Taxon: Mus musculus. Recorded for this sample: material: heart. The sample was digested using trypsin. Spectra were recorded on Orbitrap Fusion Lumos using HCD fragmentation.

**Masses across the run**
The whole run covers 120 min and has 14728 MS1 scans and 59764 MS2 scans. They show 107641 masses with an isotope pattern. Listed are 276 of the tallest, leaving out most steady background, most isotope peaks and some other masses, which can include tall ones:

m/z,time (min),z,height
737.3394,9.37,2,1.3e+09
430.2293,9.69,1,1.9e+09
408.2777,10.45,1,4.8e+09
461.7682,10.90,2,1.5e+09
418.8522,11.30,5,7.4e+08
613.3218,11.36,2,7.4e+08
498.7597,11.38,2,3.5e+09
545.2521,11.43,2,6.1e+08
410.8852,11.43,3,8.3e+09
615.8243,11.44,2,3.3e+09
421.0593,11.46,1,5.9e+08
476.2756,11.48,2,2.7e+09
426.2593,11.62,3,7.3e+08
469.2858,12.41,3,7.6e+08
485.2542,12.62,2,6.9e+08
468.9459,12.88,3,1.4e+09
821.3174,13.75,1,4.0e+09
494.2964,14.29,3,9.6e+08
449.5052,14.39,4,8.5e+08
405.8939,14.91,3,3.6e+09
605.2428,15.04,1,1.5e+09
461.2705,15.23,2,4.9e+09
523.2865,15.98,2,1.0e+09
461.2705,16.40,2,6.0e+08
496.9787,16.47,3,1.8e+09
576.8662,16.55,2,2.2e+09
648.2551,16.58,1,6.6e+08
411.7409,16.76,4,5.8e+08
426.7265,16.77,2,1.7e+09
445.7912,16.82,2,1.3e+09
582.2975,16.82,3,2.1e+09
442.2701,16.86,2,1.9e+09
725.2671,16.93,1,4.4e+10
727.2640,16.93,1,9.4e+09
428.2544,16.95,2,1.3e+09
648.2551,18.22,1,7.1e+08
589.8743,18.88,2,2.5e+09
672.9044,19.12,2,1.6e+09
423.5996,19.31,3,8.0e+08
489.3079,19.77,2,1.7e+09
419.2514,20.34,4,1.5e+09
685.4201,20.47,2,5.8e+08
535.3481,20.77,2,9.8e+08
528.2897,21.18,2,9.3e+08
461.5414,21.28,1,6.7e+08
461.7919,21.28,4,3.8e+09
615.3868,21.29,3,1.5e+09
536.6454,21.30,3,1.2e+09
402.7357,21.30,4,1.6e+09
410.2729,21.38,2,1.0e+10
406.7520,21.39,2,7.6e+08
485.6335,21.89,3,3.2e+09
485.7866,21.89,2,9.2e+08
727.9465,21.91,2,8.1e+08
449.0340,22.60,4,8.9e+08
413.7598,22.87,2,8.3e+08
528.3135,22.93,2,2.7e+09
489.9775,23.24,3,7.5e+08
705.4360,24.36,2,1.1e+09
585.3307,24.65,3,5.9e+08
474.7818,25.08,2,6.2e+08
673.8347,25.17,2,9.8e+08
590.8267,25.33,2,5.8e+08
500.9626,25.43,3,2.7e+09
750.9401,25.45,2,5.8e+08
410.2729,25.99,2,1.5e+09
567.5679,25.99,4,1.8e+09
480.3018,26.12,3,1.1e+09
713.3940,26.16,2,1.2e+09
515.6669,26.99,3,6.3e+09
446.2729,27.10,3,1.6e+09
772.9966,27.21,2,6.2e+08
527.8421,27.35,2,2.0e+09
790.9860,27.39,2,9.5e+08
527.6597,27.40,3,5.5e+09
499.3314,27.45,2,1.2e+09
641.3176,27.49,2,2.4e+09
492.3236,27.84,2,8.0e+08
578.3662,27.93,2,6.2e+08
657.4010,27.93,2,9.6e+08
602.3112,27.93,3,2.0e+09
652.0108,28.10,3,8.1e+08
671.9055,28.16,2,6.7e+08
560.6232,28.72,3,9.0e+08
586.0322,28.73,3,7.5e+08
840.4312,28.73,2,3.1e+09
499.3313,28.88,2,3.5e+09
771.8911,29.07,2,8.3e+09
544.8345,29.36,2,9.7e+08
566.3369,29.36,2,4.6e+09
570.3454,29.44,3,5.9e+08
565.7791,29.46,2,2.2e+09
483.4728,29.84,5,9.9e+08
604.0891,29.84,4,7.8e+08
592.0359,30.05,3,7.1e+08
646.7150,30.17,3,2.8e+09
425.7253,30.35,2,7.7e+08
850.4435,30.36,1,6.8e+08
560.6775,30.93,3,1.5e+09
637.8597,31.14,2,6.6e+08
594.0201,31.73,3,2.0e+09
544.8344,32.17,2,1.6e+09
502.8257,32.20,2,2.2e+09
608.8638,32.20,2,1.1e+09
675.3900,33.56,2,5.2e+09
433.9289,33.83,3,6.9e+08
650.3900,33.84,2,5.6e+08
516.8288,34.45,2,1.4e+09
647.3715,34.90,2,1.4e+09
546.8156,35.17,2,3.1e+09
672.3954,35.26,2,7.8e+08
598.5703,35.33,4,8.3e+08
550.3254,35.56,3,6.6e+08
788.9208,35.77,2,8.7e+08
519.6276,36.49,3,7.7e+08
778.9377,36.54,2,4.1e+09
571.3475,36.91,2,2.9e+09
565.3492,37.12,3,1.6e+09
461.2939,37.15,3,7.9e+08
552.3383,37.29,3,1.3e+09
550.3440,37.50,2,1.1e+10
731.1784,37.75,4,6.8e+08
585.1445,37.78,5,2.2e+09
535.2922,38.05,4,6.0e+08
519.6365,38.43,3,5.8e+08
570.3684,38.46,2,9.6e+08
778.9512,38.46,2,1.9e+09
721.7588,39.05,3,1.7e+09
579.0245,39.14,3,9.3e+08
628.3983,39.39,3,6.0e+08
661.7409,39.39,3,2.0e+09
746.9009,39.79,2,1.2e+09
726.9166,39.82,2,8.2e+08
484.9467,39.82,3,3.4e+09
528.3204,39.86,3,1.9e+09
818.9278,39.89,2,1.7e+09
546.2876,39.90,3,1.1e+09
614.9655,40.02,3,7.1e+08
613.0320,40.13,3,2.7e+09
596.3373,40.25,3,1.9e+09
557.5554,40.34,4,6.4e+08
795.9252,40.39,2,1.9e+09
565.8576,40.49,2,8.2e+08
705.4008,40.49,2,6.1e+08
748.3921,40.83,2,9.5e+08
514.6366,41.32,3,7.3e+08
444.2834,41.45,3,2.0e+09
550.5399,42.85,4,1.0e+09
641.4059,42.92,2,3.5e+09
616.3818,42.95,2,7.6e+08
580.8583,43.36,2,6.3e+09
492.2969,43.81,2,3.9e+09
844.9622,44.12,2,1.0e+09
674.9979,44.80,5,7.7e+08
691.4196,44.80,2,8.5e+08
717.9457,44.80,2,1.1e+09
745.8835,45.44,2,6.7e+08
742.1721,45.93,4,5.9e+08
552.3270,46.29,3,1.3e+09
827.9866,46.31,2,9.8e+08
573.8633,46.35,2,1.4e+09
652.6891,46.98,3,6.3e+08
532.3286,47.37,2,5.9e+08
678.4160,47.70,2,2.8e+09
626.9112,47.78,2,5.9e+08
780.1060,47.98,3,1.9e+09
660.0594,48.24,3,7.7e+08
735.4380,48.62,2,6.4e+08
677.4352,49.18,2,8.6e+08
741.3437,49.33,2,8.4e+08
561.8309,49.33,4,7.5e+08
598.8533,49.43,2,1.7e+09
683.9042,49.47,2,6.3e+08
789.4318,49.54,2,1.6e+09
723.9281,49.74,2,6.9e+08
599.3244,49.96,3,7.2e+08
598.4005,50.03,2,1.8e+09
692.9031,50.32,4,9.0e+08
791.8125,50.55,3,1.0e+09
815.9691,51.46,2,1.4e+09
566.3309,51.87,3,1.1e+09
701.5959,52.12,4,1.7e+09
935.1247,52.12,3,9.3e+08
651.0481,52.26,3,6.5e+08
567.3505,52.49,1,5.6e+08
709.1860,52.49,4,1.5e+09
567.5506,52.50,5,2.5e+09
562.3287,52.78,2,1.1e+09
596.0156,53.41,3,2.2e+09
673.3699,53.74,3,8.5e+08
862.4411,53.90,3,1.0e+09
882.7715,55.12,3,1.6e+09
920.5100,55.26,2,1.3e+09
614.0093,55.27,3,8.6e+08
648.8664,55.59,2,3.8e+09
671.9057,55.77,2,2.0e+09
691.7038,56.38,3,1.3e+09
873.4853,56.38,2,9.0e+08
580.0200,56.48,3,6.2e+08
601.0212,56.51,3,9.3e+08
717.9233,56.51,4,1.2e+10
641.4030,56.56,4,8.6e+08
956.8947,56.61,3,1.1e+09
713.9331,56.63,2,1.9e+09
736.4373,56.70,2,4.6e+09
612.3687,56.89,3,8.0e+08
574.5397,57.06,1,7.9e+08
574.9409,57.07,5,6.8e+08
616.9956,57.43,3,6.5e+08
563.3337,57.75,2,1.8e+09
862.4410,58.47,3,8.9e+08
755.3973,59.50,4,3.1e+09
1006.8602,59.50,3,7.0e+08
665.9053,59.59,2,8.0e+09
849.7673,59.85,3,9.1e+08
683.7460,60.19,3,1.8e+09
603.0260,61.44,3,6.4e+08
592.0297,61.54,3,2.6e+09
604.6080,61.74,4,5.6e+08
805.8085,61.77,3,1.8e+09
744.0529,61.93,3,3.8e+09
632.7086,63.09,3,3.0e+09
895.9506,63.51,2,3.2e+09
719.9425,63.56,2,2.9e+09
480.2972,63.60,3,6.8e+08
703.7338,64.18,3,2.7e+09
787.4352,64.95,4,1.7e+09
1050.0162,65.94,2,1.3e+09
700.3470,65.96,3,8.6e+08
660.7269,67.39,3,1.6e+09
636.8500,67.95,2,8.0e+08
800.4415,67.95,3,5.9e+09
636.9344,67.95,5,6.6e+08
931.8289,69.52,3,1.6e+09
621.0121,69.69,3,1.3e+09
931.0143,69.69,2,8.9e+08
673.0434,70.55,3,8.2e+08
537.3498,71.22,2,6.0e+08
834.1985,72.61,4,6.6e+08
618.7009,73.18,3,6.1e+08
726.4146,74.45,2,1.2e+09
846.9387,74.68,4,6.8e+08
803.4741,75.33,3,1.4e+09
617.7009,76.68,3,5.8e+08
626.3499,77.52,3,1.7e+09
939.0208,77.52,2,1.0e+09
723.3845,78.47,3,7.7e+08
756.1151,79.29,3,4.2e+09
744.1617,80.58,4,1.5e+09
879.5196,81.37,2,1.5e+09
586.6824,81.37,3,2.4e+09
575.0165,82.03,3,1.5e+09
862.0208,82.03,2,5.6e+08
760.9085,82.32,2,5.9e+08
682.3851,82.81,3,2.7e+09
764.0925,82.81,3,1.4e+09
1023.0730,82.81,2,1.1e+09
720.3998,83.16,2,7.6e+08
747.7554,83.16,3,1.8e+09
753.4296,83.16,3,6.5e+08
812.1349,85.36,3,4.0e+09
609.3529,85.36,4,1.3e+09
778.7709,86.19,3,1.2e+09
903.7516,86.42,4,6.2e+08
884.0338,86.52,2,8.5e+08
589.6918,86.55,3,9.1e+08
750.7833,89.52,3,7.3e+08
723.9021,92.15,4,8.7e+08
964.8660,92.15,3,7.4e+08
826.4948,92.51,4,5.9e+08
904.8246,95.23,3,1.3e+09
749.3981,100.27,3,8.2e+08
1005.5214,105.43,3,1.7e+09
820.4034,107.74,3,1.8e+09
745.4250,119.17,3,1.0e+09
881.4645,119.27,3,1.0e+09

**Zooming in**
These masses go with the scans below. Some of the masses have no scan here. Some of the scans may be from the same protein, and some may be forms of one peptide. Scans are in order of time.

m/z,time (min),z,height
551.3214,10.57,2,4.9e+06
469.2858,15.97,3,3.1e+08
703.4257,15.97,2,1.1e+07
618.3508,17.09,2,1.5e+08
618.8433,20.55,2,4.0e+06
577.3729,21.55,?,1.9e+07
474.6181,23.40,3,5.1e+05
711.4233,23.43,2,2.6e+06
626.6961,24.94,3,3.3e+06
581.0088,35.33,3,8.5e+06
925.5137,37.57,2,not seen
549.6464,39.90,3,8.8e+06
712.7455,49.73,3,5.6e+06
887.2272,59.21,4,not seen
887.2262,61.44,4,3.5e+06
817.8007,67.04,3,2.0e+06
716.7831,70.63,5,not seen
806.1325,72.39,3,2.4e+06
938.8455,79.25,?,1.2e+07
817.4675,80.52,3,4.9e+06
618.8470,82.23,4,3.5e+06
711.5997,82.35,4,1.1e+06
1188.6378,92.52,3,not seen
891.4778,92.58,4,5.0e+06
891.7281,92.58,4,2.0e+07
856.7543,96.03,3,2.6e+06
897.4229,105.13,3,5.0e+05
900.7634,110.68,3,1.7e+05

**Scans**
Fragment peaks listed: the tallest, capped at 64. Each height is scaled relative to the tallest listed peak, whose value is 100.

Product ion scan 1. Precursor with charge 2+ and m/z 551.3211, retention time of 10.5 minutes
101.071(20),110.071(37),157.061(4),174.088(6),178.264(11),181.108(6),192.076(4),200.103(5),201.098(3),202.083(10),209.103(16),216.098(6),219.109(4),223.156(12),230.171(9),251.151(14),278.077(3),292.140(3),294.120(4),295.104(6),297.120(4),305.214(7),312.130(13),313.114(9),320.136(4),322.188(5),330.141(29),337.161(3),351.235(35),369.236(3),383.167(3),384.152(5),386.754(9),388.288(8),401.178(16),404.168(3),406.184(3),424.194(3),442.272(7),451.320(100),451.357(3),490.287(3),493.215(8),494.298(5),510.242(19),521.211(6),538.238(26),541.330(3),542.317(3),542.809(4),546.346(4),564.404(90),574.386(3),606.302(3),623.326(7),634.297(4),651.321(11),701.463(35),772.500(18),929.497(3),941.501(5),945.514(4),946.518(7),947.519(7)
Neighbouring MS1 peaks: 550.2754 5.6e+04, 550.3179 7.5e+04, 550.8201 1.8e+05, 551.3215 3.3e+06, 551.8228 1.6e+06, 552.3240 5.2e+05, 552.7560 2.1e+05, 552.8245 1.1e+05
Peptide call: NSQAHLK[TMTpro] (0.99)
Fragment matches: imm. Q = 101.071, imm. H = 110.071, a2 = 174.088, internal AH-CO = 181.108, internal QA = 200.103, b2 = 202.083, internal AH = 209.103, internal SQ = 216.098, internal HL-CO = 223.156, internal HL = 251.151, cleaved tag = 305.214, b3-H2O = 312.130, b3-NH3 = 313.114, internal AHL = 322.188, b3 = 330.141, internal QAH = 337.161, b4-H2O = 383.167, b4-NH3 = 384.152, y4++ = 386.754, b4 = 401.178, internal SQAH = 424.194, y5-NH3++ = 442.272, y1 = 451.320, y6++ = 494.298, a5 = 510.242, b5-NH3 = 521.211, b5 = 538.238, precursor-H2O++ = 542.317, precursor-NH3++ = 542.809, y2 = 564.404, a6 = 623.326, b6-NH3 = 634.297, b6 = 651.321, y3 = 701.463, y4 = 772.500

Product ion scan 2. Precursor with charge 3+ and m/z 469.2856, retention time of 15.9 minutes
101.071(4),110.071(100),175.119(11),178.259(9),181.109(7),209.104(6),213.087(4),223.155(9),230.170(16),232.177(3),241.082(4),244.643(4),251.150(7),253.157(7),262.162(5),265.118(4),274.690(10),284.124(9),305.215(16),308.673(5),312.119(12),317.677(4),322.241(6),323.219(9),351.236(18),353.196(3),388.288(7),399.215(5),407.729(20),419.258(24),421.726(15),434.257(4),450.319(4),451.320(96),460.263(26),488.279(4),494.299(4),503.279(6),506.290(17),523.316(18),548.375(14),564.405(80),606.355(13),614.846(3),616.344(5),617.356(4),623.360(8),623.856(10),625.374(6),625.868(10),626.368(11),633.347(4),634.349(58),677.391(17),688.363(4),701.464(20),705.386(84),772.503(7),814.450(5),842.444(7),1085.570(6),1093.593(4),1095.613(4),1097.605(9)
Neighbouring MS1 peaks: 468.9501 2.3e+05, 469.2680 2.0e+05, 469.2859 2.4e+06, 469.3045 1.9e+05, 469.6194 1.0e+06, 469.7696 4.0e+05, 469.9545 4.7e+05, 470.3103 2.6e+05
Relative to scan 1, this peptide measures about 304.21 Da heavier. The peaks in common include scan 1's y1, y2, y3, y4 and y6++. Shifted by that mass: that scan's b2 to 506.290, b3 to 634.349, b4 to 705.386, b5 to 842.444.
Peptide call: [TMTpro]-NSQAHLK[TMTpro] (0.99)
Fragment matches: imm. Q = 101.071, imm. H = 110.071, internal AH-CO = 181.109, internal AH = 209.104, internal HL-CO = 223.155, internal HL = 251.150, cleaved tag = 305.215, y3++ = 351.236, b1 = 419.258, b5++ = 421.726, y1 = 451.320, b2-H2O = 488.279, y6++ = 494.299, b2 = 506.290, y2 = 564.405, a3 = 606.355, b3-H2O = 616.344, b3 = 634.349, a4 = 677.391, b4-NH3 = 688.363, y3 = 701.464, b4 = 705.386, y4 = 772.503, a5 = 814.450, b5 = 842.444

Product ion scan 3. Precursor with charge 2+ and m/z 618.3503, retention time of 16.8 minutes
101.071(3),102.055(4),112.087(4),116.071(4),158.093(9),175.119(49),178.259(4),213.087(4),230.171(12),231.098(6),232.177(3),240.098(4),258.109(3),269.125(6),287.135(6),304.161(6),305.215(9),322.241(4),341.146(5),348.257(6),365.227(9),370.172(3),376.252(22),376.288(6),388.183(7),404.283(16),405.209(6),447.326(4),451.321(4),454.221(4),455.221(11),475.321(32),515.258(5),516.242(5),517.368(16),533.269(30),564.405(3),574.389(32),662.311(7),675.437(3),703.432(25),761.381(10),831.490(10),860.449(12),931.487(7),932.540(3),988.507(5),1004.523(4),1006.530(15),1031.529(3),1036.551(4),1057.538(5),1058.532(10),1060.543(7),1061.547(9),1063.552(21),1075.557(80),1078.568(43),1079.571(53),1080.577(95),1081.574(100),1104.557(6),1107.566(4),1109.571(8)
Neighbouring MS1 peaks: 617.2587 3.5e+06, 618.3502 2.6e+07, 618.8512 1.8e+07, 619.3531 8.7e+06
Peptide call: [TMTpro]-AVVEQTER (0.99)
Fragment matches: imm. Q = 101.071, imm. E = 102.055, imm. R-NH3 = 112.087, y1-NH3 = 158.093, y1 = 175.119, y2-NH3 = 287.135, y2 = 304.161, cleaved tag = 305.215, a1 = 348.257, b1 = 376.252, y3-NH3 = 388.183, y3 = 405.209, a2 = 447.326, b2 = 475.321, y4-H2O = 515.258, y4-NH3 = 516.242, y4 = 533.269, b3 = 574.389, y5 = 662.311, a4 = 675.437, b4 = 703.432, y6 = 761.381, b5 = 831.490, y7 = 860.449, b6 = 932.540

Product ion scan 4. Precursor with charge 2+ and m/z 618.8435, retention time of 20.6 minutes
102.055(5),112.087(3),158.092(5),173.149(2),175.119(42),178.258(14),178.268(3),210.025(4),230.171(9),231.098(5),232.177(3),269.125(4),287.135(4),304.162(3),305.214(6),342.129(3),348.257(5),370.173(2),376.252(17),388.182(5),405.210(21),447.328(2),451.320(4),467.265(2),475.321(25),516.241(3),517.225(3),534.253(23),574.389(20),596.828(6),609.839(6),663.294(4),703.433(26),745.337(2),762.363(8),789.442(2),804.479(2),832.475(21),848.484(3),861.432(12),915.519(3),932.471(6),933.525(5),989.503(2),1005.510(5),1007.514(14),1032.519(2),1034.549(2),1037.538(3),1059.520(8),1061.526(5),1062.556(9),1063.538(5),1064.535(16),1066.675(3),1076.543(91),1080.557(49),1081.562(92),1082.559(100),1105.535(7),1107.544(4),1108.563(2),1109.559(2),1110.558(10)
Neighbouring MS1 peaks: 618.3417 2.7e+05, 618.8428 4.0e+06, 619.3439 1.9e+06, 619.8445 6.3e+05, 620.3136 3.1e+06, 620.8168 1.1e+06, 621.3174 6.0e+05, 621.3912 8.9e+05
Relative to scan 3, this peptide measures about 0.99 Da heavier. Shared peaks include scan 3's b1, b2, b3, b4, y1, y2 and y3. Shifted by that mass: that scan's b5 to 832.475, b6 to 933.525, y4 to 534.253, y5 to 663.294, y6 to 762.363.
Peptide call: [TMTpro]-AVVEQ[Deamidated]TER (0.99)
Fragment matches: imm. E = 102.055, imm. R-NH3 = 112.087, y1-NH3 = 158.092, y1 = 175.119, y2-NH3 = 287.135, y2 = 304.162, cleaved tag = 305.214, a1 = 348.257, b1 = 376.252, y3-NH3 = 388.182, y3 = 405.210, a2 = 447.328, b2 = 475.321, y4-H2O = 516.241, y4-NH3 = 517.225, y4 = 534.253, b3 = 574.389, precursor-H2O++ = 609.839, y5 = 663.294, b4 = 703.433, y6-NH3 = 745.337, y6 = 762.363, a5 = 804.479, b5 = 832.475, y7 = 861.432, b6-H2O = 915.519, b6 = 933.525, b7 = 1062.556

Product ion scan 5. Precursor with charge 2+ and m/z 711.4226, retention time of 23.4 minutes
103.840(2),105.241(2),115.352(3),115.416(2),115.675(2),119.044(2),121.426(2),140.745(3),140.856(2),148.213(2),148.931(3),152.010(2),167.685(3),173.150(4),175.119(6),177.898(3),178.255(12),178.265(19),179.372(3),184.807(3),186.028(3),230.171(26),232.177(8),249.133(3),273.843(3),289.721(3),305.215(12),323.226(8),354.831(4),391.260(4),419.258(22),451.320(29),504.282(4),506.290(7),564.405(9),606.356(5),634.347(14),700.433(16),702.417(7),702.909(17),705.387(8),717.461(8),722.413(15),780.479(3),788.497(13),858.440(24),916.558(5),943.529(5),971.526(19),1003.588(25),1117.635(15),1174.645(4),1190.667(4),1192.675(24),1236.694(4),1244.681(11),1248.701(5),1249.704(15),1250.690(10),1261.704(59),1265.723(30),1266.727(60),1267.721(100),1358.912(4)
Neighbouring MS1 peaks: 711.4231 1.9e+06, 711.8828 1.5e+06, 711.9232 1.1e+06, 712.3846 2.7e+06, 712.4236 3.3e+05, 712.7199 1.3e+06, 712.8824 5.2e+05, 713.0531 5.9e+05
Compared with scan 2, the neutral mass is about 16.00 Da heavier. Recurring here: scan 2's b1, b2, b3, b4, y1 and y2. Shifted by that mass: scan 2's b5 to 858.440, y3 to 717.461, y4 to 788.497.
Peptide call: [TMTpro]-NSQAH[Oxidation]LK[TMTpro] (0.90)
Fragment matches: cleaved tag = 305.215, a1 = 391.260, b1 = 419.258, y1 = 451.320, b2 = 506.290, y2 = 564.405, a3 = 606.356, b3 = 634.347, y3-NH3 = 700.433, precursor-H2O++ = 702.417, precursor-NH3++ = 702.909, b4 = 705.387, y3 = 717.461, y4 = 788.497, b5 = 858.440, y5 = 916.558, a6 = 943.529, b6 = 971.526, y6 = 1003.588

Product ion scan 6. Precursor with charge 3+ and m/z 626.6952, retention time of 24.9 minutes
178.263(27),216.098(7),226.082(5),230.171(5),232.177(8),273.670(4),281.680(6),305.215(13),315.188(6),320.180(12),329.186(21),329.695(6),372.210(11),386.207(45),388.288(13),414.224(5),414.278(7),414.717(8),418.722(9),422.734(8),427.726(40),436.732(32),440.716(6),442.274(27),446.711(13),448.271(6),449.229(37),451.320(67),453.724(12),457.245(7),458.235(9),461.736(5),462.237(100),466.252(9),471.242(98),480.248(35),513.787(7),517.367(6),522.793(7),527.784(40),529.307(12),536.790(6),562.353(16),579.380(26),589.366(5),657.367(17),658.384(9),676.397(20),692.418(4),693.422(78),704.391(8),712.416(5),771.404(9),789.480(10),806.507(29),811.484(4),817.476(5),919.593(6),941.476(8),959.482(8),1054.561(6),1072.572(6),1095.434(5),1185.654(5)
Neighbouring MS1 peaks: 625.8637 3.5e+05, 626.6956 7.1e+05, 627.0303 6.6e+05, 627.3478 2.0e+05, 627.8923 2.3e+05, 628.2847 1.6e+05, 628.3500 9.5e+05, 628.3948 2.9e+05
Peptide call: [TMTpro]-HSQNTSLINQK[TMTpro] (0.99)
Fragment matches: internal SQ = 216.098, y2-NH3++ = 281.680, cleaved tag = 305.215, b3-H2O++ = 320.180, b3++ = 329.186, b4++ = 386.207, a1 = 414.278, b5-H2O++ = 427.726, b5++ = 436.732, b1 = 442.274, y1 = 451.320, b6-H2O++ = 471.242, b6++ = 480.248, b7-H2O++ = 527.784, b2 = 529.307, b7++ = 536.790, y2-NH3 = 562.353, y2 = 579.380, b3 = 657.367, y3-NH3 = 676.397, y3 = 693.422, b4 = 771.404, y4-NH3 = 789.480, y4 = 806.507, y5 = 919.593, b6-H2O = 941.476, b6 = 959.482, b7-H2O = 1054.561, b7 = 1072.572, b8 = 1185.654

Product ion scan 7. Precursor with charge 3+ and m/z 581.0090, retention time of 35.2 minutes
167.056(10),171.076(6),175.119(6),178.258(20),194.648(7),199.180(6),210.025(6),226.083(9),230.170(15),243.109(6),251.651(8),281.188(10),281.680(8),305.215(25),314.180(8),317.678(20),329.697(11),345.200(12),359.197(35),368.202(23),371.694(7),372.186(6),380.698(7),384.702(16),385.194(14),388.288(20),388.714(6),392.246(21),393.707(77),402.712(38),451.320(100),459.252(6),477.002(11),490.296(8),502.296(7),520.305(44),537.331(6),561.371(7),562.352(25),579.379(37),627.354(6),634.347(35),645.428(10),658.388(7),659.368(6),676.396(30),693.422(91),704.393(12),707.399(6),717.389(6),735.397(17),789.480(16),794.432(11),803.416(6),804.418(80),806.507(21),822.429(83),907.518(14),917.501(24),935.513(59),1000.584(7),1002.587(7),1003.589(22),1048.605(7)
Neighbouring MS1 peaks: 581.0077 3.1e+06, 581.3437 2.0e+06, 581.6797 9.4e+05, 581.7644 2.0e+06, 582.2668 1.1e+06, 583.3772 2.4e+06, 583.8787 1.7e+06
Against scan 6, the neutral mass is about 137.06 Da lighter. Shared peaks include that scan's y1, y2, y3 and y4. Moved by the same mass: that scan's b2 to 392.246 (b1 here), b3 to 520.305 (b2 here), b4 to 634.347 (b3 here), b6 to 822.429 (b5 here), b7 to 935.513 (b6 here).
Peptide call: [TMTpro]-SQNTSLINQK[TMTpro] (0.99)
Fragment matches: internal QN = 243.109, y2-NH3++ = 281.680, cleaved tag = 305.215, b1 = 392.246, y1 = 451.320, b2-H2O = 502.296, b2 = 520.305, y2-H2O = 561.371, y2-NH3 = 562.352, y2 = 579.379, b3 = 634.347, y3-NH3 = 676.396, y3 = 693.422, a4 = 707.399, b4-H2O = 717.389, b4 = 735.397, y4-NH3 = 789.480, a5 = 794.432, b5-H2O = 804.418, y4 = 806.507, b5 = 822.429, a6 = 907.518, b6-H2O = 917.501, b6 = 935.513, b7 = 1048.605

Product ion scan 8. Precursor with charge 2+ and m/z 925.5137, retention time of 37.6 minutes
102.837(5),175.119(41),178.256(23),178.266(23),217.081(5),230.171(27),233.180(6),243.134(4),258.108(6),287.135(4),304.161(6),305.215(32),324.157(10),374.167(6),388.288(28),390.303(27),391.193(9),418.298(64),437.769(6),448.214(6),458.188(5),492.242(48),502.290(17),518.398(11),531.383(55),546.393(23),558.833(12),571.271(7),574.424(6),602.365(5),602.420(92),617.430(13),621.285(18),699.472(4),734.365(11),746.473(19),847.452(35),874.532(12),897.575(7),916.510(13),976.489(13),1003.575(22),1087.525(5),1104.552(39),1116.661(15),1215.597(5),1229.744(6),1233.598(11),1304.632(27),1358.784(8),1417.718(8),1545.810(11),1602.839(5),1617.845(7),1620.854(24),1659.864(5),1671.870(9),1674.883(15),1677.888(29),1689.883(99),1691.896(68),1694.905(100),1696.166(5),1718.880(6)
Peptide call: K[TMTpro]LAEQELIETSER (0.85); else [TMTpro]-KLAEQELIETSER (0.15)
The fragments leave the site open.
Fragment matches (best match): y1 = 175.119, y2-NH3 = 287.135, y2 = 304.161, cleaved tag = 305.215, y3-NH3 = 374.167, y3 = 391.193, internal AEQE = 458.188, y4 = 492.242, b6++ = 502.290, a2 = 518.398, b2 = 546.393, b7++ = 558.833, b3 = 617.430, y5 = 621.285, y6 = 734.365, b4 = 746.473, y7 = 847.452, b5 = 874.532, precursor-H2O++ = 916.510, y8 = 976.489, b6 = 1003.575, y9-NH3 = 1087.525, y9 = 1104.552, b7 = 1116.661, b8 = 1229.744, y10 = 1233.598, y11 = 1304.632, b9 = 1358.784, y12 = 1417.718

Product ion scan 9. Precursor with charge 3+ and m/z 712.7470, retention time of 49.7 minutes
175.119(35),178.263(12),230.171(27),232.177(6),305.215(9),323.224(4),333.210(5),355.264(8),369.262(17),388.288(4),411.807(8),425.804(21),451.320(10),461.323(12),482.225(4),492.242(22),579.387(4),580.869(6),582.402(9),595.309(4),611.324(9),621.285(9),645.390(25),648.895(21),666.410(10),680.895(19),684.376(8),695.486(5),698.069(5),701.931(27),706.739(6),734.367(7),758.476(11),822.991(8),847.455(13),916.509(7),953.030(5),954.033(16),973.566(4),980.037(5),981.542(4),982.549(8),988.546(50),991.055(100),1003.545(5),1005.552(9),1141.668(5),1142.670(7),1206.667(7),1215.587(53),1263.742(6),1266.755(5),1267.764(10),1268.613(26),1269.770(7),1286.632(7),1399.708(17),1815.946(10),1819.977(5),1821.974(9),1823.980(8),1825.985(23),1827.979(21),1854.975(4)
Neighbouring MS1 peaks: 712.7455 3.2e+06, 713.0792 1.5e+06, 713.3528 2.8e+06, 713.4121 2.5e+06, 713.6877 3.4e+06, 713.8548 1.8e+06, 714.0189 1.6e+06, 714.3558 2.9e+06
Against scan 8, the neutral mass is about 286.21 Da heavier. Shared peaks include that scan's y1, y4, y5, y6 and y7. Shifted by that mass, divided by the ion's charge: scan 8's b6++ to 645.390, b7++ to 701.931.
Peptide call: [TMTpro]-K[TMTpro]LAE[Dehydrated]QELIETSER (0.85)
Fragment matches: y1 = 175.119, cleaved tag = 305.215, b1++ = 369.262, b2++ = 425.804, b3++ = 461.323, internal E[Dehydrated]QEL = 482.225, y4 = 492.242, b5++ = 580.869, y5 = 621.285, b6++ = 645.390, b7++ = 701.931, precursor-H2O+++ = 706.739, y6 = 734.367, b8++ = 758.476, b9++ = 822.991, y7 = 847.455, y10 = 1215.587, y11-H2O = 1268.613, y11 = 1286.632, y12 = 1399.708

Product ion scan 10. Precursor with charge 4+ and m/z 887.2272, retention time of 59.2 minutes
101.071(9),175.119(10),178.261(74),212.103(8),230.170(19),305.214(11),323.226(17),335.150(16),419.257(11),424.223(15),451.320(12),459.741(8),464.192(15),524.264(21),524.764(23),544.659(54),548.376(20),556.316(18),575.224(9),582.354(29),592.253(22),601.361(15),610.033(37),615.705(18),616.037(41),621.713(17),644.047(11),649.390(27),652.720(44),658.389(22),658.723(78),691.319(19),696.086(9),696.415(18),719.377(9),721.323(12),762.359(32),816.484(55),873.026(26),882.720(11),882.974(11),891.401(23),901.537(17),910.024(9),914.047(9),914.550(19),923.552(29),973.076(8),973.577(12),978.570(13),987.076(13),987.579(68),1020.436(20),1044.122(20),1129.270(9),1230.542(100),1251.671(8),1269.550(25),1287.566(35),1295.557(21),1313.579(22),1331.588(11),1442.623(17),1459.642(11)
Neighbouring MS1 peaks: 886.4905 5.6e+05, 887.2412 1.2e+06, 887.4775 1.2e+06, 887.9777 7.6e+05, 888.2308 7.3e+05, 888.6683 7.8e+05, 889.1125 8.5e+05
Peptide call: [TMTpro]-K[TMTpro]K[TMTpro]MESDLTQLQTE[Dehydrated]VEEAVQEC[Carbamidomethyl]R (0.75); else [TMTpro]-K[TMTpro]K[TMTpro]MESDLTQLQT[Dehydrated]EVEEAVQEC[Carbamidomethyl]R (0.05)
The fragments leave the site open.
Fragment matches (best match): imm. Q = 101.071, y1 = 175.119, cleaved tag = 305.214, y2 = 335.150, y3 = 464.192, b6+++ = 544.659, y4-NH3 = 575.224, b7+++ = 582.354, y4 = 592.253, b8+++ = 616.037, b9+++ = 658.723, y5 = 691.319, b10+++ = 696.415, y12-H2O++ = 721.323, y6 = 762.359, b6++ = 816.484, b7++ = 873.026, precursor-H2O++++ = 882.720, precursor-NH3++++ = 882.974, y7 = 891.401, b8-H2O++ = 914.550, b8++ = 923.552, b9-H2O++ = 978.570, b9++ = 987.579, y8 = 1020.436, b10++ = 1044.122, y10 = 1230.542, y11-H2O = 1313.579, y11 = 1331.588, y12-NH3 = 1442.623, y12 = 1459.642

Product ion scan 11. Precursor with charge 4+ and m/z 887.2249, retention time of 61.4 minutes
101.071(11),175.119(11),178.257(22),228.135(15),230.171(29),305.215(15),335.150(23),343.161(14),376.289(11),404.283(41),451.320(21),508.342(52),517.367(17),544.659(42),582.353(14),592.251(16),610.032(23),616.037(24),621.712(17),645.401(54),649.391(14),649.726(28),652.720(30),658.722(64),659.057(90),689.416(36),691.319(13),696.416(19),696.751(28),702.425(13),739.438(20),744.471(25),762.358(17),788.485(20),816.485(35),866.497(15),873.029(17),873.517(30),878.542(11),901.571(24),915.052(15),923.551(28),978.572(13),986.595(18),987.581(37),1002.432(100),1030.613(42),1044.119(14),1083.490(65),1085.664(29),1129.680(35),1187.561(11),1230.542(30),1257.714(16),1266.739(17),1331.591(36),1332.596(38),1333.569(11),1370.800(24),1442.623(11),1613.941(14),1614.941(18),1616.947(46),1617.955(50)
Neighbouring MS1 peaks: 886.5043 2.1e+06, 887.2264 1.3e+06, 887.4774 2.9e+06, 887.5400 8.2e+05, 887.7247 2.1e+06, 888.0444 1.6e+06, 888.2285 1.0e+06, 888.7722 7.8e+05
Peptide call: [TMTpro]-K[TMTpro]K[TMTpro]MESDLTQLQTEVE[Dehydrated]EAVQEC[Carbamidomethyl]R (0.40); else [TMTpro]-K[TMTpro]K[TMTpro]MESDLTQLQTEVEE[Dehydrated]AVQEC[Carbamidomethyl]R (0.40)
The fragments leave the site open.
Fragment matches (best match): imm. Q = 101.071, y1 = 175.119, cleaved tag = 305.215, y2 = 335.150, b6+++ = 544.659, b7+++ = 582.353, y4 = 592.251, b8+++ = 616.037, b9+++ = 658.722, b9+++ M+1 = 659.057, y5 = 691.319, b10+++ = 696.416, b10+++ M+1 = 696.751, y6 = 762.358, b6++ = 816.485, b7++ = 873.029, b8++ = 923.551, b9-H2O++ = 978.572, b9++ = 987.581, y8 = 1002.432, b10++ = 1044.119, y9-H2O = 1083.490, y10 = 1230.542, y11 = 1331.591, y11 M+1 = 1332.596, y12-NH3 = 1442.623, b6-H2O = 1613.941, b6-NH3 = 1614.941

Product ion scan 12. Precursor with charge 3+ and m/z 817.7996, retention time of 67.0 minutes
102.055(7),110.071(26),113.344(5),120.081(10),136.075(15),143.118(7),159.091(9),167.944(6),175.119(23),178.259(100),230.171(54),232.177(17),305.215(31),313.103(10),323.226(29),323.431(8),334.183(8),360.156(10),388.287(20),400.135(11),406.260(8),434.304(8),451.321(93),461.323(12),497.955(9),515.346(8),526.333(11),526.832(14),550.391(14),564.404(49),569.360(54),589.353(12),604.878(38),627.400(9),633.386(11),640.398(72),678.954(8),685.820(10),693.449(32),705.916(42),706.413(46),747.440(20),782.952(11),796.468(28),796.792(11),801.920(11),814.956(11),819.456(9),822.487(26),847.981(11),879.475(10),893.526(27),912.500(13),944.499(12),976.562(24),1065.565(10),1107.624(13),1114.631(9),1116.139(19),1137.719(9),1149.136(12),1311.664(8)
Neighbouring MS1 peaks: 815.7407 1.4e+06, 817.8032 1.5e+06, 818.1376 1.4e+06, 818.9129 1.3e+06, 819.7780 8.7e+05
Peptide call: [TMTpro]-K[TMTpro]AITDAAMM[Oxidation]AEELK[TMTpro] isolated at M+1 (0.95)
Fragment matches: imm. E = 102.055, cleaved tag = 305.215, y1 = 451.321, b3++ = 461.323, y2 = 564.404, b5++ = 569.360, b6++ = 604.878, b7++ = 640.398, y3 = 693.449, b8++ = 705.916, b8++ M+1 = 706.413, b10++ = 814.956, y4 = 822.487, b11++ = 879.475, y5 = 893.526, y6-CH4SO = 976.562, b5 = 1137.719

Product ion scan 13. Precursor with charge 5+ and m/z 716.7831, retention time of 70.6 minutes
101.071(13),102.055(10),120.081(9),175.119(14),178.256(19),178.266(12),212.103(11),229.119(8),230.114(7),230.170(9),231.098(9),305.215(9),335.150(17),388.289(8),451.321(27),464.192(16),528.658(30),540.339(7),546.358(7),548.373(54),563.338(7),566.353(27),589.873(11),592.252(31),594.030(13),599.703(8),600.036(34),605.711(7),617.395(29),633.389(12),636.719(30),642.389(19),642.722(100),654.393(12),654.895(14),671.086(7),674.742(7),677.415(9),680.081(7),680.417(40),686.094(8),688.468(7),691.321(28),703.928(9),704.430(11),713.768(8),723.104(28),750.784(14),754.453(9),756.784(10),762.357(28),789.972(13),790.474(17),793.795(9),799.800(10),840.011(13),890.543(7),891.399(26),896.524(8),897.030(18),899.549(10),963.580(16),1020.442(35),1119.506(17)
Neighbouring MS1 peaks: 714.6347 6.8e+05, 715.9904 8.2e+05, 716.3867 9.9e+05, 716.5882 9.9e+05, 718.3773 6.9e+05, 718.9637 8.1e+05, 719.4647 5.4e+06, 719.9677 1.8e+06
Peptide call: [TMTpro]-K[TMTpro]K[TMTpro]M[Oxidation]ESDLTQLQTEVEEAVQEC[Carbamidomethyl]R (0.90)
Fragment matches: imm. Q = 101.071, imm. E = 102.055, y1 = 175.119, cleaved tag = 305.215, y2 = 335.150, y3 = 464.192, y4 = 592.252, y5 = 691.321, y6 = 762.357, y7 = 891.399, y8 = 1020.442, y9 = 1119.506

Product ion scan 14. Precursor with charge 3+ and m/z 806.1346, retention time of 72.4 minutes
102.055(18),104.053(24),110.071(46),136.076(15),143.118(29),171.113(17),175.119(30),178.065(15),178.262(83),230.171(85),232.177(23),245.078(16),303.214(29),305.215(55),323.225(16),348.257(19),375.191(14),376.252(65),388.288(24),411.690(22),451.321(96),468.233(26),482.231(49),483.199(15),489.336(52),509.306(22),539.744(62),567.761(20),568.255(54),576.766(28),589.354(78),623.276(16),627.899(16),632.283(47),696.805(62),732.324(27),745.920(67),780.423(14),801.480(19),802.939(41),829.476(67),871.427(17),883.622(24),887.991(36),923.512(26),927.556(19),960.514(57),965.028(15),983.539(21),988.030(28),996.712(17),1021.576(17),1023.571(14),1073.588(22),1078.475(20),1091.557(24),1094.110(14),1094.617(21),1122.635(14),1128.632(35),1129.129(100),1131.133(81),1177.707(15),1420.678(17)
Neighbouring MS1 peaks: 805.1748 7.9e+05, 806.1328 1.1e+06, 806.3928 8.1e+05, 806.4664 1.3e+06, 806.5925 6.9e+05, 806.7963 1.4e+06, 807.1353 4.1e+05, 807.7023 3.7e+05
Peptide call: [TMTpro]-AITD[Dehydrated]AAMMAEELK[TMTpro]K[TMTpro] (0.55); else [TMTpro]-AIT[Dehydrated]DAAMMAEELK[TMTpro]K[TMTpro] (0.30)
The fragments leave the site open.
Fragment matches (best match): imm. E = 102.055, imm. M = 104.053, cleaved tag = 305.215, a1 = 348.257, b1 = 376.252, y1 = 451.321, b2 = 489.336, y5++ = 627.899, a6 = 801.480, b6 = 829.476, y2 = 883.622, b7 = 960.514, b13++ = 983.539, y3 = 996.712, b8 = 1091.557, b11 = 1420.678

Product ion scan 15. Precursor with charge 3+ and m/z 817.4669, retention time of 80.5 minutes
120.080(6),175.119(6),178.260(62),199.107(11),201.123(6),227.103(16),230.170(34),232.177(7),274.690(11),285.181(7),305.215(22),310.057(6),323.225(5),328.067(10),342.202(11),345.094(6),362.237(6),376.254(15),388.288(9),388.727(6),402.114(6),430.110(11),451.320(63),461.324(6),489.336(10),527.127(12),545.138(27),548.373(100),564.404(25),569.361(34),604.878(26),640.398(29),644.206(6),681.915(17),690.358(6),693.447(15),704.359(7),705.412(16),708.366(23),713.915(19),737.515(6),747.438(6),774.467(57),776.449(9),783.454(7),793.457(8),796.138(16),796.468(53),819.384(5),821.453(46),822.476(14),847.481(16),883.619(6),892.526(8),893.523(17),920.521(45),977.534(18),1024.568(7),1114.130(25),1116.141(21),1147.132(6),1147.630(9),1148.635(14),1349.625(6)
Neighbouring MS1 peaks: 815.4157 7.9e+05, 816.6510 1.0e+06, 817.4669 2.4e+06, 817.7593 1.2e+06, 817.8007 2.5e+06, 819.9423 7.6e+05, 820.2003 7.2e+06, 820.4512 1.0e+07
Peptide call: [TMTpro]-K[TMTpro]AITDAAM[Oxidation]MAEELK[TMTpro] (0.99)
Fragment matches: cleaved tag = 305.215, y1 = 451.320, b3++ = 461.324, y2 = 564.404, b5++ = 569.361, b6++ = 604.878, b7++ = 640.398, y3 = 693.447, b8++ = 713.915, b1 = 737.515, precursor-CH4SO+++ = 796.138, y5 = 893.523, y6 = 1024.568

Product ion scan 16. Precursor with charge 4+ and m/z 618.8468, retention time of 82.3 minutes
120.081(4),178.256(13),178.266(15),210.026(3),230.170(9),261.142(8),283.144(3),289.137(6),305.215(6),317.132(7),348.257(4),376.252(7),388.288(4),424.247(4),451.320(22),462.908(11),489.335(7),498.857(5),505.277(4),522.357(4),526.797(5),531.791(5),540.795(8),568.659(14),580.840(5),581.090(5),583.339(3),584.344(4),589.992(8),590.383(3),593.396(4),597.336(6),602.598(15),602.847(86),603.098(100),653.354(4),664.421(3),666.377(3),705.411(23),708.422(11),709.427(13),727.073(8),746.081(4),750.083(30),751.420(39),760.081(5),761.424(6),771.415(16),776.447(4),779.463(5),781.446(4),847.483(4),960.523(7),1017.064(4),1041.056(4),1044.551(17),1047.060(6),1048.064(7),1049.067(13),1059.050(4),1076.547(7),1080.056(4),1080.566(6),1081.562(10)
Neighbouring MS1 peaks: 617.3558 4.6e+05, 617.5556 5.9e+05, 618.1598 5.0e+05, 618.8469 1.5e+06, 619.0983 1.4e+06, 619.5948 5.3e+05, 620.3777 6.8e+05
Peptide call: [TMTpro]-AITDAAM[Oxidation]MAEELK[TMTpro]K[TMTpro], carrying a sodium ion in place of a proton (+21.982 Da) at an undetermined site (0.20); else [TMTpro]-AITDAAMM[Oxidation]AEELK[TMTpro]K[TMTpro] + a sodium ion in place of a proton (+21.982 Da) (site open) (0.20)
The fragments leave the site open.
Fragment matches (best match): cleaved tag = 305.215, a1 = 348.257, b1 = 376.252, y1 = 451.320, b2 = 489.335, y3++ = 498.857, y10+++ = 589.992, b3 = 590.383, precursor-CH4SO++++ = 602.847, precursor-CH4SO++++ M+1 = 603.098, b4 = 705.411, b5 = 776.447, b6 = 847.483, y13-CH4SO++ = 1017.064, y13++ = 1049.067

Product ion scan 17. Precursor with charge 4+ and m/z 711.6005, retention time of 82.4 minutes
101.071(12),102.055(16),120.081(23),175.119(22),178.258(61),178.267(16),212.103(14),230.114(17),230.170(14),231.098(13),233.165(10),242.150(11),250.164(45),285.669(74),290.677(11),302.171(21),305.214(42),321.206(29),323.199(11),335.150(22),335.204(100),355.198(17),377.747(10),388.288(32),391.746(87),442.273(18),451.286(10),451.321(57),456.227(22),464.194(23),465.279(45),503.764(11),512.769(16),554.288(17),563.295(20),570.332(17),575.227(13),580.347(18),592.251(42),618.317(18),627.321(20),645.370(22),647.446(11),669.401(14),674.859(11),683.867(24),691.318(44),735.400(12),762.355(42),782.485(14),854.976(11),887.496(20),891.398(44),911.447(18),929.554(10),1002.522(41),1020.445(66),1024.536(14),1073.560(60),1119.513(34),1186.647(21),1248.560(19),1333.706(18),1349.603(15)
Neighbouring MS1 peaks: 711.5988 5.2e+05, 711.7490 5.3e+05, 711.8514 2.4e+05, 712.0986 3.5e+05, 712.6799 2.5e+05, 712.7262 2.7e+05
Against scan 13, the neutral mass is about 736.51 Da lighter. Shared peaks include that scan's y2, y3, y4, y5, y6, y7, y8 and y9.
Peptide call: K[TMTpro]M[Oxidation]ESDLTQLQTEVEEAVQEC[Carbamidomethyl]R (0.75); else [TMTpro]-KM[Oxidation]ESDLTQLQTEVEEAVQEC[Carbamidomethyl]R (0.25)
The fragments leave the site open.
Fragment matches (best match): imm. Q = 101.071, imm. E = 102.055, y1 = 175.119, b2++ = 290.677, cleaved tag = 305.214, y2 = 335.150, b3++ = 355.198, b5++ = 456.227, y3 = 464.194, b6-H2O++ = 503.764, b6++ = 512.769, b7-H2O++ = 554.288, b7++ = 563.295, y4-NH3 = 575.227, b2 = 580.347, y4 = 592.251, b8-H2O++ = 618.317, b8++ = 627.321, b9-H2O++ = 674.859, b9++ = 683.867, y5 = 691.318, y6 = 762.355, y7 = 891.398, b5 = 911.447, y8 = 1020.445, b6 = 1024.536, y9 = 1119.513, y10 = 1248.560, y11 = 1349.603

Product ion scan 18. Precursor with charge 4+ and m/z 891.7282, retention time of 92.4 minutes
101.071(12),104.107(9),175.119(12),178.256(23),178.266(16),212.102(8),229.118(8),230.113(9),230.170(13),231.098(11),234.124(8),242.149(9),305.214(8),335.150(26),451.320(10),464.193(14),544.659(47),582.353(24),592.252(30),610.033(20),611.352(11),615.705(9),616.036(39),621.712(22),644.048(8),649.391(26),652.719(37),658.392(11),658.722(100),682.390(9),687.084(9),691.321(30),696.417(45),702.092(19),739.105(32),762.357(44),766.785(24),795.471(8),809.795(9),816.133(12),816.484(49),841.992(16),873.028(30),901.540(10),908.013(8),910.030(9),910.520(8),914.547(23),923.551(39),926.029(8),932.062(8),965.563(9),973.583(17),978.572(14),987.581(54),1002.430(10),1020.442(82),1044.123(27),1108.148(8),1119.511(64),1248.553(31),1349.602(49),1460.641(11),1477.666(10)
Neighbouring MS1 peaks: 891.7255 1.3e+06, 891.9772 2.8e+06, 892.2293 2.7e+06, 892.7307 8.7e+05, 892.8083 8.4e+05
Against scan 13, the neutral mass is about 16.00 Da lighter. Recurring here: scan 13's y1, y2, y3, y4, y5, y6, y8 and y9.
Peptide call: [TMTpro]-K[TMTpro]K[TMTpro]MESDLTQLQTEVEEAVQEC[Carbamidomethyl]R (0.99)
Fragment matches: imm. Q = 101.071, y1 = 175.119, internal TQ-H2O = 212.102, internal DL = 229.118, internal TQ = 230.113, internal TE = 231.098, internal QL = 242.149, cleaved tag = 305.214, y2 = 335.150, y3 = 464.193, b6+++ = 544.659, b7+++ = 582.353, y4 = 592.252, b8+++ = 616.036, b9+++ = 658.722, y5 = 691.321, b10+++ = 696.417, b11+++ = 739.105, y6 = 762.357, b6++ = 816.484, b7++ = 873.028, b8-H2O++ = 914.547, b8++ = 923.551, b9-H2O++ = 978.572, b9++ = 987.581, y8-H2O = 1002.430, y8 = 1020.442, b10++ = 1044.123, b11++ = 1108.148, y9 = 1119.511, y10 = 1248.553, y11 = 1349.602, y12-NH3 = 1460.641, y12 = 1477.666

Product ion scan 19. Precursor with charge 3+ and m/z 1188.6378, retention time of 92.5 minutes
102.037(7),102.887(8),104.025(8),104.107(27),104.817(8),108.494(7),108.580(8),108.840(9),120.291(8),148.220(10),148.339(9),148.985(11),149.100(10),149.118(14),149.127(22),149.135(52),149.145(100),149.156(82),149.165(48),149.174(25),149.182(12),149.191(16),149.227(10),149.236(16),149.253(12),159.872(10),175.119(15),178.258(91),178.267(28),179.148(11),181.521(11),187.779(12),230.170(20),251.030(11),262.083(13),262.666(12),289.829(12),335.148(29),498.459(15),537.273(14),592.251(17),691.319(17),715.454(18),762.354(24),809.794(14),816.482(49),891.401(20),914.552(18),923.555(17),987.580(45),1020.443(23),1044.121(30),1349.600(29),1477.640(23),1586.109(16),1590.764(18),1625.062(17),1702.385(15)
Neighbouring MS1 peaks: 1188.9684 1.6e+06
The same neutral mass as scan 18, at another charge and at about the same time. The peaks in common include that scan's b10++, y1, y2, y4, y5, y6, y8 and y11.
Peptide call: [TMTpro]-K[TMTpro]K[TMTpro]MESDLTQLQTEVEEAVQEC[Carbamidomethyl]R (0.99)
Fragment matches: y1 = 175.119, y2 = 335.148, y4 = 592.251, y5 = 691.319, b4++ = 715.454, y6 = 762.354, b6++ = 816.482, y7 = 891.401, b8-H2O++ = 914.552, b8++ = 923.555, b9++ = 987.580, y8 = 1020.443, b10++ = 1044.121, y11 = 1349.600

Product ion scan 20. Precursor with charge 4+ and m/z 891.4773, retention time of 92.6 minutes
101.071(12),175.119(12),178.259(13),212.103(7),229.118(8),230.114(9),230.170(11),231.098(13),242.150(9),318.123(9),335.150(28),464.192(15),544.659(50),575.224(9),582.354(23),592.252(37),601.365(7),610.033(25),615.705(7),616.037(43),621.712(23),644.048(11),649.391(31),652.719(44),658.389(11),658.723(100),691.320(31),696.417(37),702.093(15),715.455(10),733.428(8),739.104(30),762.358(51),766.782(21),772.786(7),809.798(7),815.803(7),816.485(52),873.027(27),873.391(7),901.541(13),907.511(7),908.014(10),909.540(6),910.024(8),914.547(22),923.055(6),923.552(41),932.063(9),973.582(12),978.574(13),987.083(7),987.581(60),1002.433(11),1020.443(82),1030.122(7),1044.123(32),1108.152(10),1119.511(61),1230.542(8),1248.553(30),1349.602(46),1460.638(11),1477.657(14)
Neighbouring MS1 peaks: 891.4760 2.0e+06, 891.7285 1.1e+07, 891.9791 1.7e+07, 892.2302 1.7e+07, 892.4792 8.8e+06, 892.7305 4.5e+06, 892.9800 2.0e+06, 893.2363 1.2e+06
Peptide call: [TMTpro]-K[TMTpro]K[TMTpro]M[Oxidation]ESDLTQ[Ammonia-loss]LQTEVEEAVQEC[Carbamidomethyl]R (0.35)
Fragment matches: imm. Q = 101.071, y1 = 175.119, y2-NH3 = 318.123, y2 = 335.150, y3 = 464.192, y4-NH3 = 575.224, y4 = 592.252, y5 = 691.320, y6 = 762.358, y7-H2O = 873.391, y8-H2O = 1002.433, y8 = 1020.443, y9 = 1119.511, y10-H2O = 1230.542, y10 = 1248.553, y11 = 1349.602, y12-NH3 = 1460.638, y12 = 1477.657

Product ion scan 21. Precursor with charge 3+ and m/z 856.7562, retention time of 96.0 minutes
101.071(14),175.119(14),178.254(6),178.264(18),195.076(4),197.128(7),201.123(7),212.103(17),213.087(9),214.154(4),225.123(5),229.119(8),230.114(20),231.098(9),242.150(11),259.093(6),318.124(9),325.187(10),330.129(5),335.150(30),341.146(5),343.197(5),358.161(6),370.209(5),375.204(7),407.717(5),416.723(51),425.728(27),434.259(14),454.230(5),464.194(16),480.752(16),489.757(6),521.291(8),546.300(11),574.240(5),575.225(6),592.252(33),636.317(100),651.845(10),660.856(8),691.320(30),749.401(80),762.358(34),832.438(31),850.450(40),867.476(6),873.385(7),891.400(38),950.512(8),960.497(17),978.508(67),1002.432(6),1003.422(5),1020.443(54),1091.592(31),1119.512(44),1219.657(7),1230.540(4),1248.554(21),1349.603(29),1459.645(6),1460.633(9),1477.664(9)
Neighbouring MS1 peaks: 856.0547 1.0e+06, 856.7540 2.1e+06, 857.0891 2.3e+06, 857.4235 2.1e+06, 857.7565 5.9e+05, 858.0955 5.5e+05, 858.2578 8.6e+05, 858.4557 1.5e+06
Compared with scan 18, this peptide measures about 995.64 Da lighter. Recurring here: that scan's y4, y5, y6, y8, y9, y10, y11 and y12.
Peptide call: [TMTpro]-ESDLTQLQTEVEEAVQEC[Carbamidomethyl]R (0.99)
Fragment matches: imm. Q = 101.071, y1 = 175.119, internal DL-CO = 201.123, internal TQ-H2O = 212.103, internal TE-H2O = 213.087, internal QL-CO = 214.154, internal DL = 229.119, internal TQ = 230.114, internal TE = 231.098, internal QL = 242.150, internal EE = 259.093, y2-NH3 = 318.124, internal LTQ-H2O = 325.187, internal EEA = 330.129, y2 = 335.150, internal LTQ = 343.197, internal EVE = 358.161, internal QLQ = 370.209, b1 = 434.259, y3 = 464.194, b2 = 521.291, y4-H2O = 574.240, y4-NH3 = 575.225, y4 = 592.252, b3 = 636.317, y5 = 691.320, b4 = 749.401, y6 = 762.358, b5-H2O = 832.438, b5 = 850.450, y7-H2O = 873.385, y7 = 891.400, a6 = 950.512, b6-H2O = 960.497, b6 = 978.508, y8-H2O = 1002.432, y8-NH3 = 1003.422, y8 = 1020.443, b7 = 1091.592, y9 = 1119.512, b8 = 1219.657, y10-H2O = 1230.540, y10 = 1248.554, y11 = 1349.603, y12-H2O = 1459.645, y12-NH3 = 1460.633, y12 = 1477.664

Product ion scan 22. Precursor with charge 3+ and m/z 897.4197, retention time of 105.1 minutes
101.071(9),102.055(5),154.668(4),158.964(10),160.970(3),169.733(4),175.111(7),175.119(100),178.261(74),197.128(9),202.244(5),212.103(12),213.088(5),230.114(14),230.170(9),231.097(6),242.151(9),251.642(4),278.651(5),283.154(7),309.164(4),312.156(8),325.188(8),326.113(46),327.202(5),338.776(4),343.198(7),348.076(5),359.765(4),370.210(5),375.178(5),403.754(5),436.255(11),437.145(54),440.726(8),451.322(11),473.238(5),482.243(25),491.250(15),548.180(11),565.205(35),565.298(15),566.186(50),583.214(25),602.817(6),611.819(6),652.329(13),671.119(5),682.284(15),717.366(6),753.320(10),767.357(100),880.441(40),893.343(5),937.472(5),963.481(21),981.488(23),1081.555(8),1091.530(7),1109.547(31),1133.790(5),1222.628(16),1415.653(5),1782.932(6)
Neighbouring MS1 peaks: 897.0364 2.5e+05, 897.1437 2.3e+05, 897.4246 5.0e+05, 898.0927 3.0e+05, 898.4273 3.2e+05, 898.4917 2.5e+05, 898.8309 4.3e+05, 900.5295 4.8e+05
Peptide call: [TMTpro]-MESDLTQLQTEVEEAVQEC[Trioxidation]R (0.90)
Fragment matches: imm. Q = 101.071, imm. E = 102.055, y1 = 175.119, internal TQ-H2O = 212.103, internal TE-H2O = 213.088, internal TQ = 230.114, internal TE = 231.097, internal QL = 242.151, internal LTQ-H2O = 325.188, y2 = 326.113, internal LTQ = 343.198, internal QLQ = 370.210, b1 = 436.255, y3-H2O = 437.145, y4-H2O = 565.205, b2 = 565.298, y4-NH3 = 566.186, y4 = 583.214, b3 = 652.329, y5 = 682.284, y6 = 753.320, b4 = 767.357, b5 = 880.441, b6-H2O = 963.481, b6 = 981.488, a7 = 1081.555, b7-H2O = 1091.530, b7 = 1109.547, b8 = 1222.628

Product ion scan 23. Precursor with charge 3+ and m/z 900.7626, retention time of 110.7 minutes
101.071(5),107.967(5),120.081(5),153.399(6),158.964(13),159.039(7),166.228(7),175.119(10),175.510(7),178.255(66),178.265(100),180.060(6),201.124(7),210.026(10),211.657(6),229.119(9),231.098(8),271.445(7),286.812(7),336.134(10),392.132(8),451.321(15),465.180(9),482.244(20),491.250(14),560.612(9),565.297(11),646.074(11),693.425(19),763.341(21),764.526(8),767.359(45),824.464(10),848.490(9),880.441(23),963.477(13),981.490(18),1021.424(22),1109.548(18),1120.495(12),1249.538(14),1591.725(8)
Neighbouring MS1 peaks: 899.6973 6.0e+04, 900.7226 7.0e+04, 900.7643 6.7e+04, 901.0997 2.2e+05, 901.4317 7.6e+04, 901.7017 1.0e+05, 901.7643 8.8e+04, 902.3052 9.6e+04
Compared with scan 22, the neutral mass is about 10.03 Da heavier. The peaks in common include that scan's b2, b4, b5, b6, b7 and y1. Shifted by that mass: that scan's y6 to 763.341.
Peptide call: [TMTpro]-MESDLTQLQTEVEEAVQ[Deamidated]EC[Carbamidomethyl]R (0.90)
Fragment matches: imm. Q = 101.071, y1 = 175.119, b2 = 565.297, y6 = 763.341, b4 = 767.359, b5 = 880.441, b6-H2O = 963.477, b6 = 981.490, y8 = 1021.424, b7 = 1109.548, y9 = 1120.495, y10 = 1249.538, y13 = 1591.725

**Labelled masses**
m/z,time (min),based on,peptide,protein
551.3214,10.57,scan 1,NSQAHLK[TMTpro],Myh6
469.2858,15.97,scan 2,[TMTpro]-NSQAHLK[TMTpro],Myh6
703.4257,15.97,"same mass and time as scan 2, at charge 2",[TMTpro]-NSQAHLK[TMTpro],Myh6
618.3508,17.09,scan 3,[TMTpro]-AVVEQTER,Myh6 (or a close relative)
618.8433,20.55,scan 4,[TMTpro]-AVVEQ[Deamidated]TER,Myh6 (or a close relative)
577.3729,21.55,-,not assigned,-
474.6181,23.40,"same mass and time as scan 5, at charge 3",[TMTpro]-NSQAH[Oxidation]LK[TMTpro],Myh6
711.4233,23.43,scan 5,[TMTpro]-NSQAH[Oxidation]LK[TMTpro],Myh6
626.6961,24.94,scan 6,[TMTpro]-HSQNTSLINQK[TMTpro],Myh6 (or a close relative)
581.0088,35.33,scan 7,[TMTpro]-SQNTSLINQK[TMTpro],Myh6 (or a close relative)
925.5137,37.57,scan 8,K[TMTpro]LAEQELIETSER (site uncertain),Myh6 (or a close relative)
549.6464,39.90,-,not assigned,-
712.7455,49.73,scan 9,[TMTpro]-K[TMTpro]LAE[Dehydrated]QELIETSER,Myh6 (or a close relative)
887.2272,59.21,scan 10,[TMTpro]-K[TMTpro]K[TMTpro]MESDLTQLQTE[Dehydrated]VEEAVQEC[Carbamidomethyl]R (site uncertain),Myh6
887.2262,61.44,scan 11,[TMTpro]-K[TMTpro]K[TMTpro]MESDLTQLQTEVE[Dehydrated]EAVQEC[Carbamidomethyl]R (site uncertain),Myh6
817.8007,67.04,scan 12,[TMTpro]-K[TMTpro]AITDAAMM[Oxidation]AEELK[TMTpro] isolated at M+1,Myh6 (or a close relative)
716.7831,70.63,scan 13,[TMTpro]-K[TMTpro]K[TMTpro]M[Oxidation]ESDLTQLQTEVEEAVQEC[Carbamidomethyl]R,Myh6
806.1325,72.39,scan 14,[TMTpro]-AITD[Dehydrated]AAMMAEELK[TMTpro]K[TMTpro] (site uncertain),Myh6 (or a close relative)
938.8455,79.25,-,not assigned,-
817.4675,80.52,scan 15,[TMTpro]-K[TMTpro]AITDAAM[Oxidation]MAEELK[TMTpro],Myh6 (or a close relative)
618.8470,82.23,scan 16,"[TMTpro]-AITDAAM[Oxidation]MAEELK[TMTpro]K[TMTpro], carrying a sodium ion in place of a proton (+21.982 Da) at an undetermined site (only a guess)","Myh6 (or a close relative), if the peptide is right"
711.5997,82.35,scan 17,K[TMTpro]M[Oxidation]ESDLTQLQTEVEEAVQEC[Carbamidomethyl]R (site uncertain),Myh6
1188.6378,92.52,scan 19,[TMTpro]-K[TMTpro]K[TMTpro]MESDLTQLQTEVEEAVQEC[Carbamidomethyl]R,Myh6
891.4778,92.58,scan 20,[TMTpro]-K[TMTpro]K[TMTpro]M[Oxidation]ESDLTQ[Ammonia-loss]LQTEVEEAVQEC[Carbamidomethyl]R (only a guess),"Myh6, if the peptide is right"
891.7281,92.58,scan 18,[TMTpro]-K[TMTpro]K[TMTpro]MESDLTQLQTEVEEAVQEC[Carbamidomethyl]R,Myh6
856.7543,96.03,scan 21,[TMTpro]-ESDLTQLQTEVEEAVQEC[Carbamidomethyl]R,Myh6
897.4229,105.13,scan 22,[TMTpro]-MESDLTQLQTEVEEAVQEC[Trioxidation]R,Myh6
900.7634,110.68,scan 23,[TMTpro]-MESDLTQLQTEVEEAVQ[Deamidated]EC[Carbamidomethyl]R,Myh6

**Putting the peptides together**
- Scans 1, 2, 3, 4, 5, 6, 7, 8, 9, 10, 11, 12, 13, 14, 15, 17, 18, 19, 21, 22 and 23: 11 peptides of Myosin-6 (Myh6, Q02566). These scans cover residues 1647-1653, 1692-1699, 1702-1714, 1719-1751 and 1759-1773 of its 1938 residues. 6 of the peptides could also come from a close relative. Scans 16 and 20 may belong here too.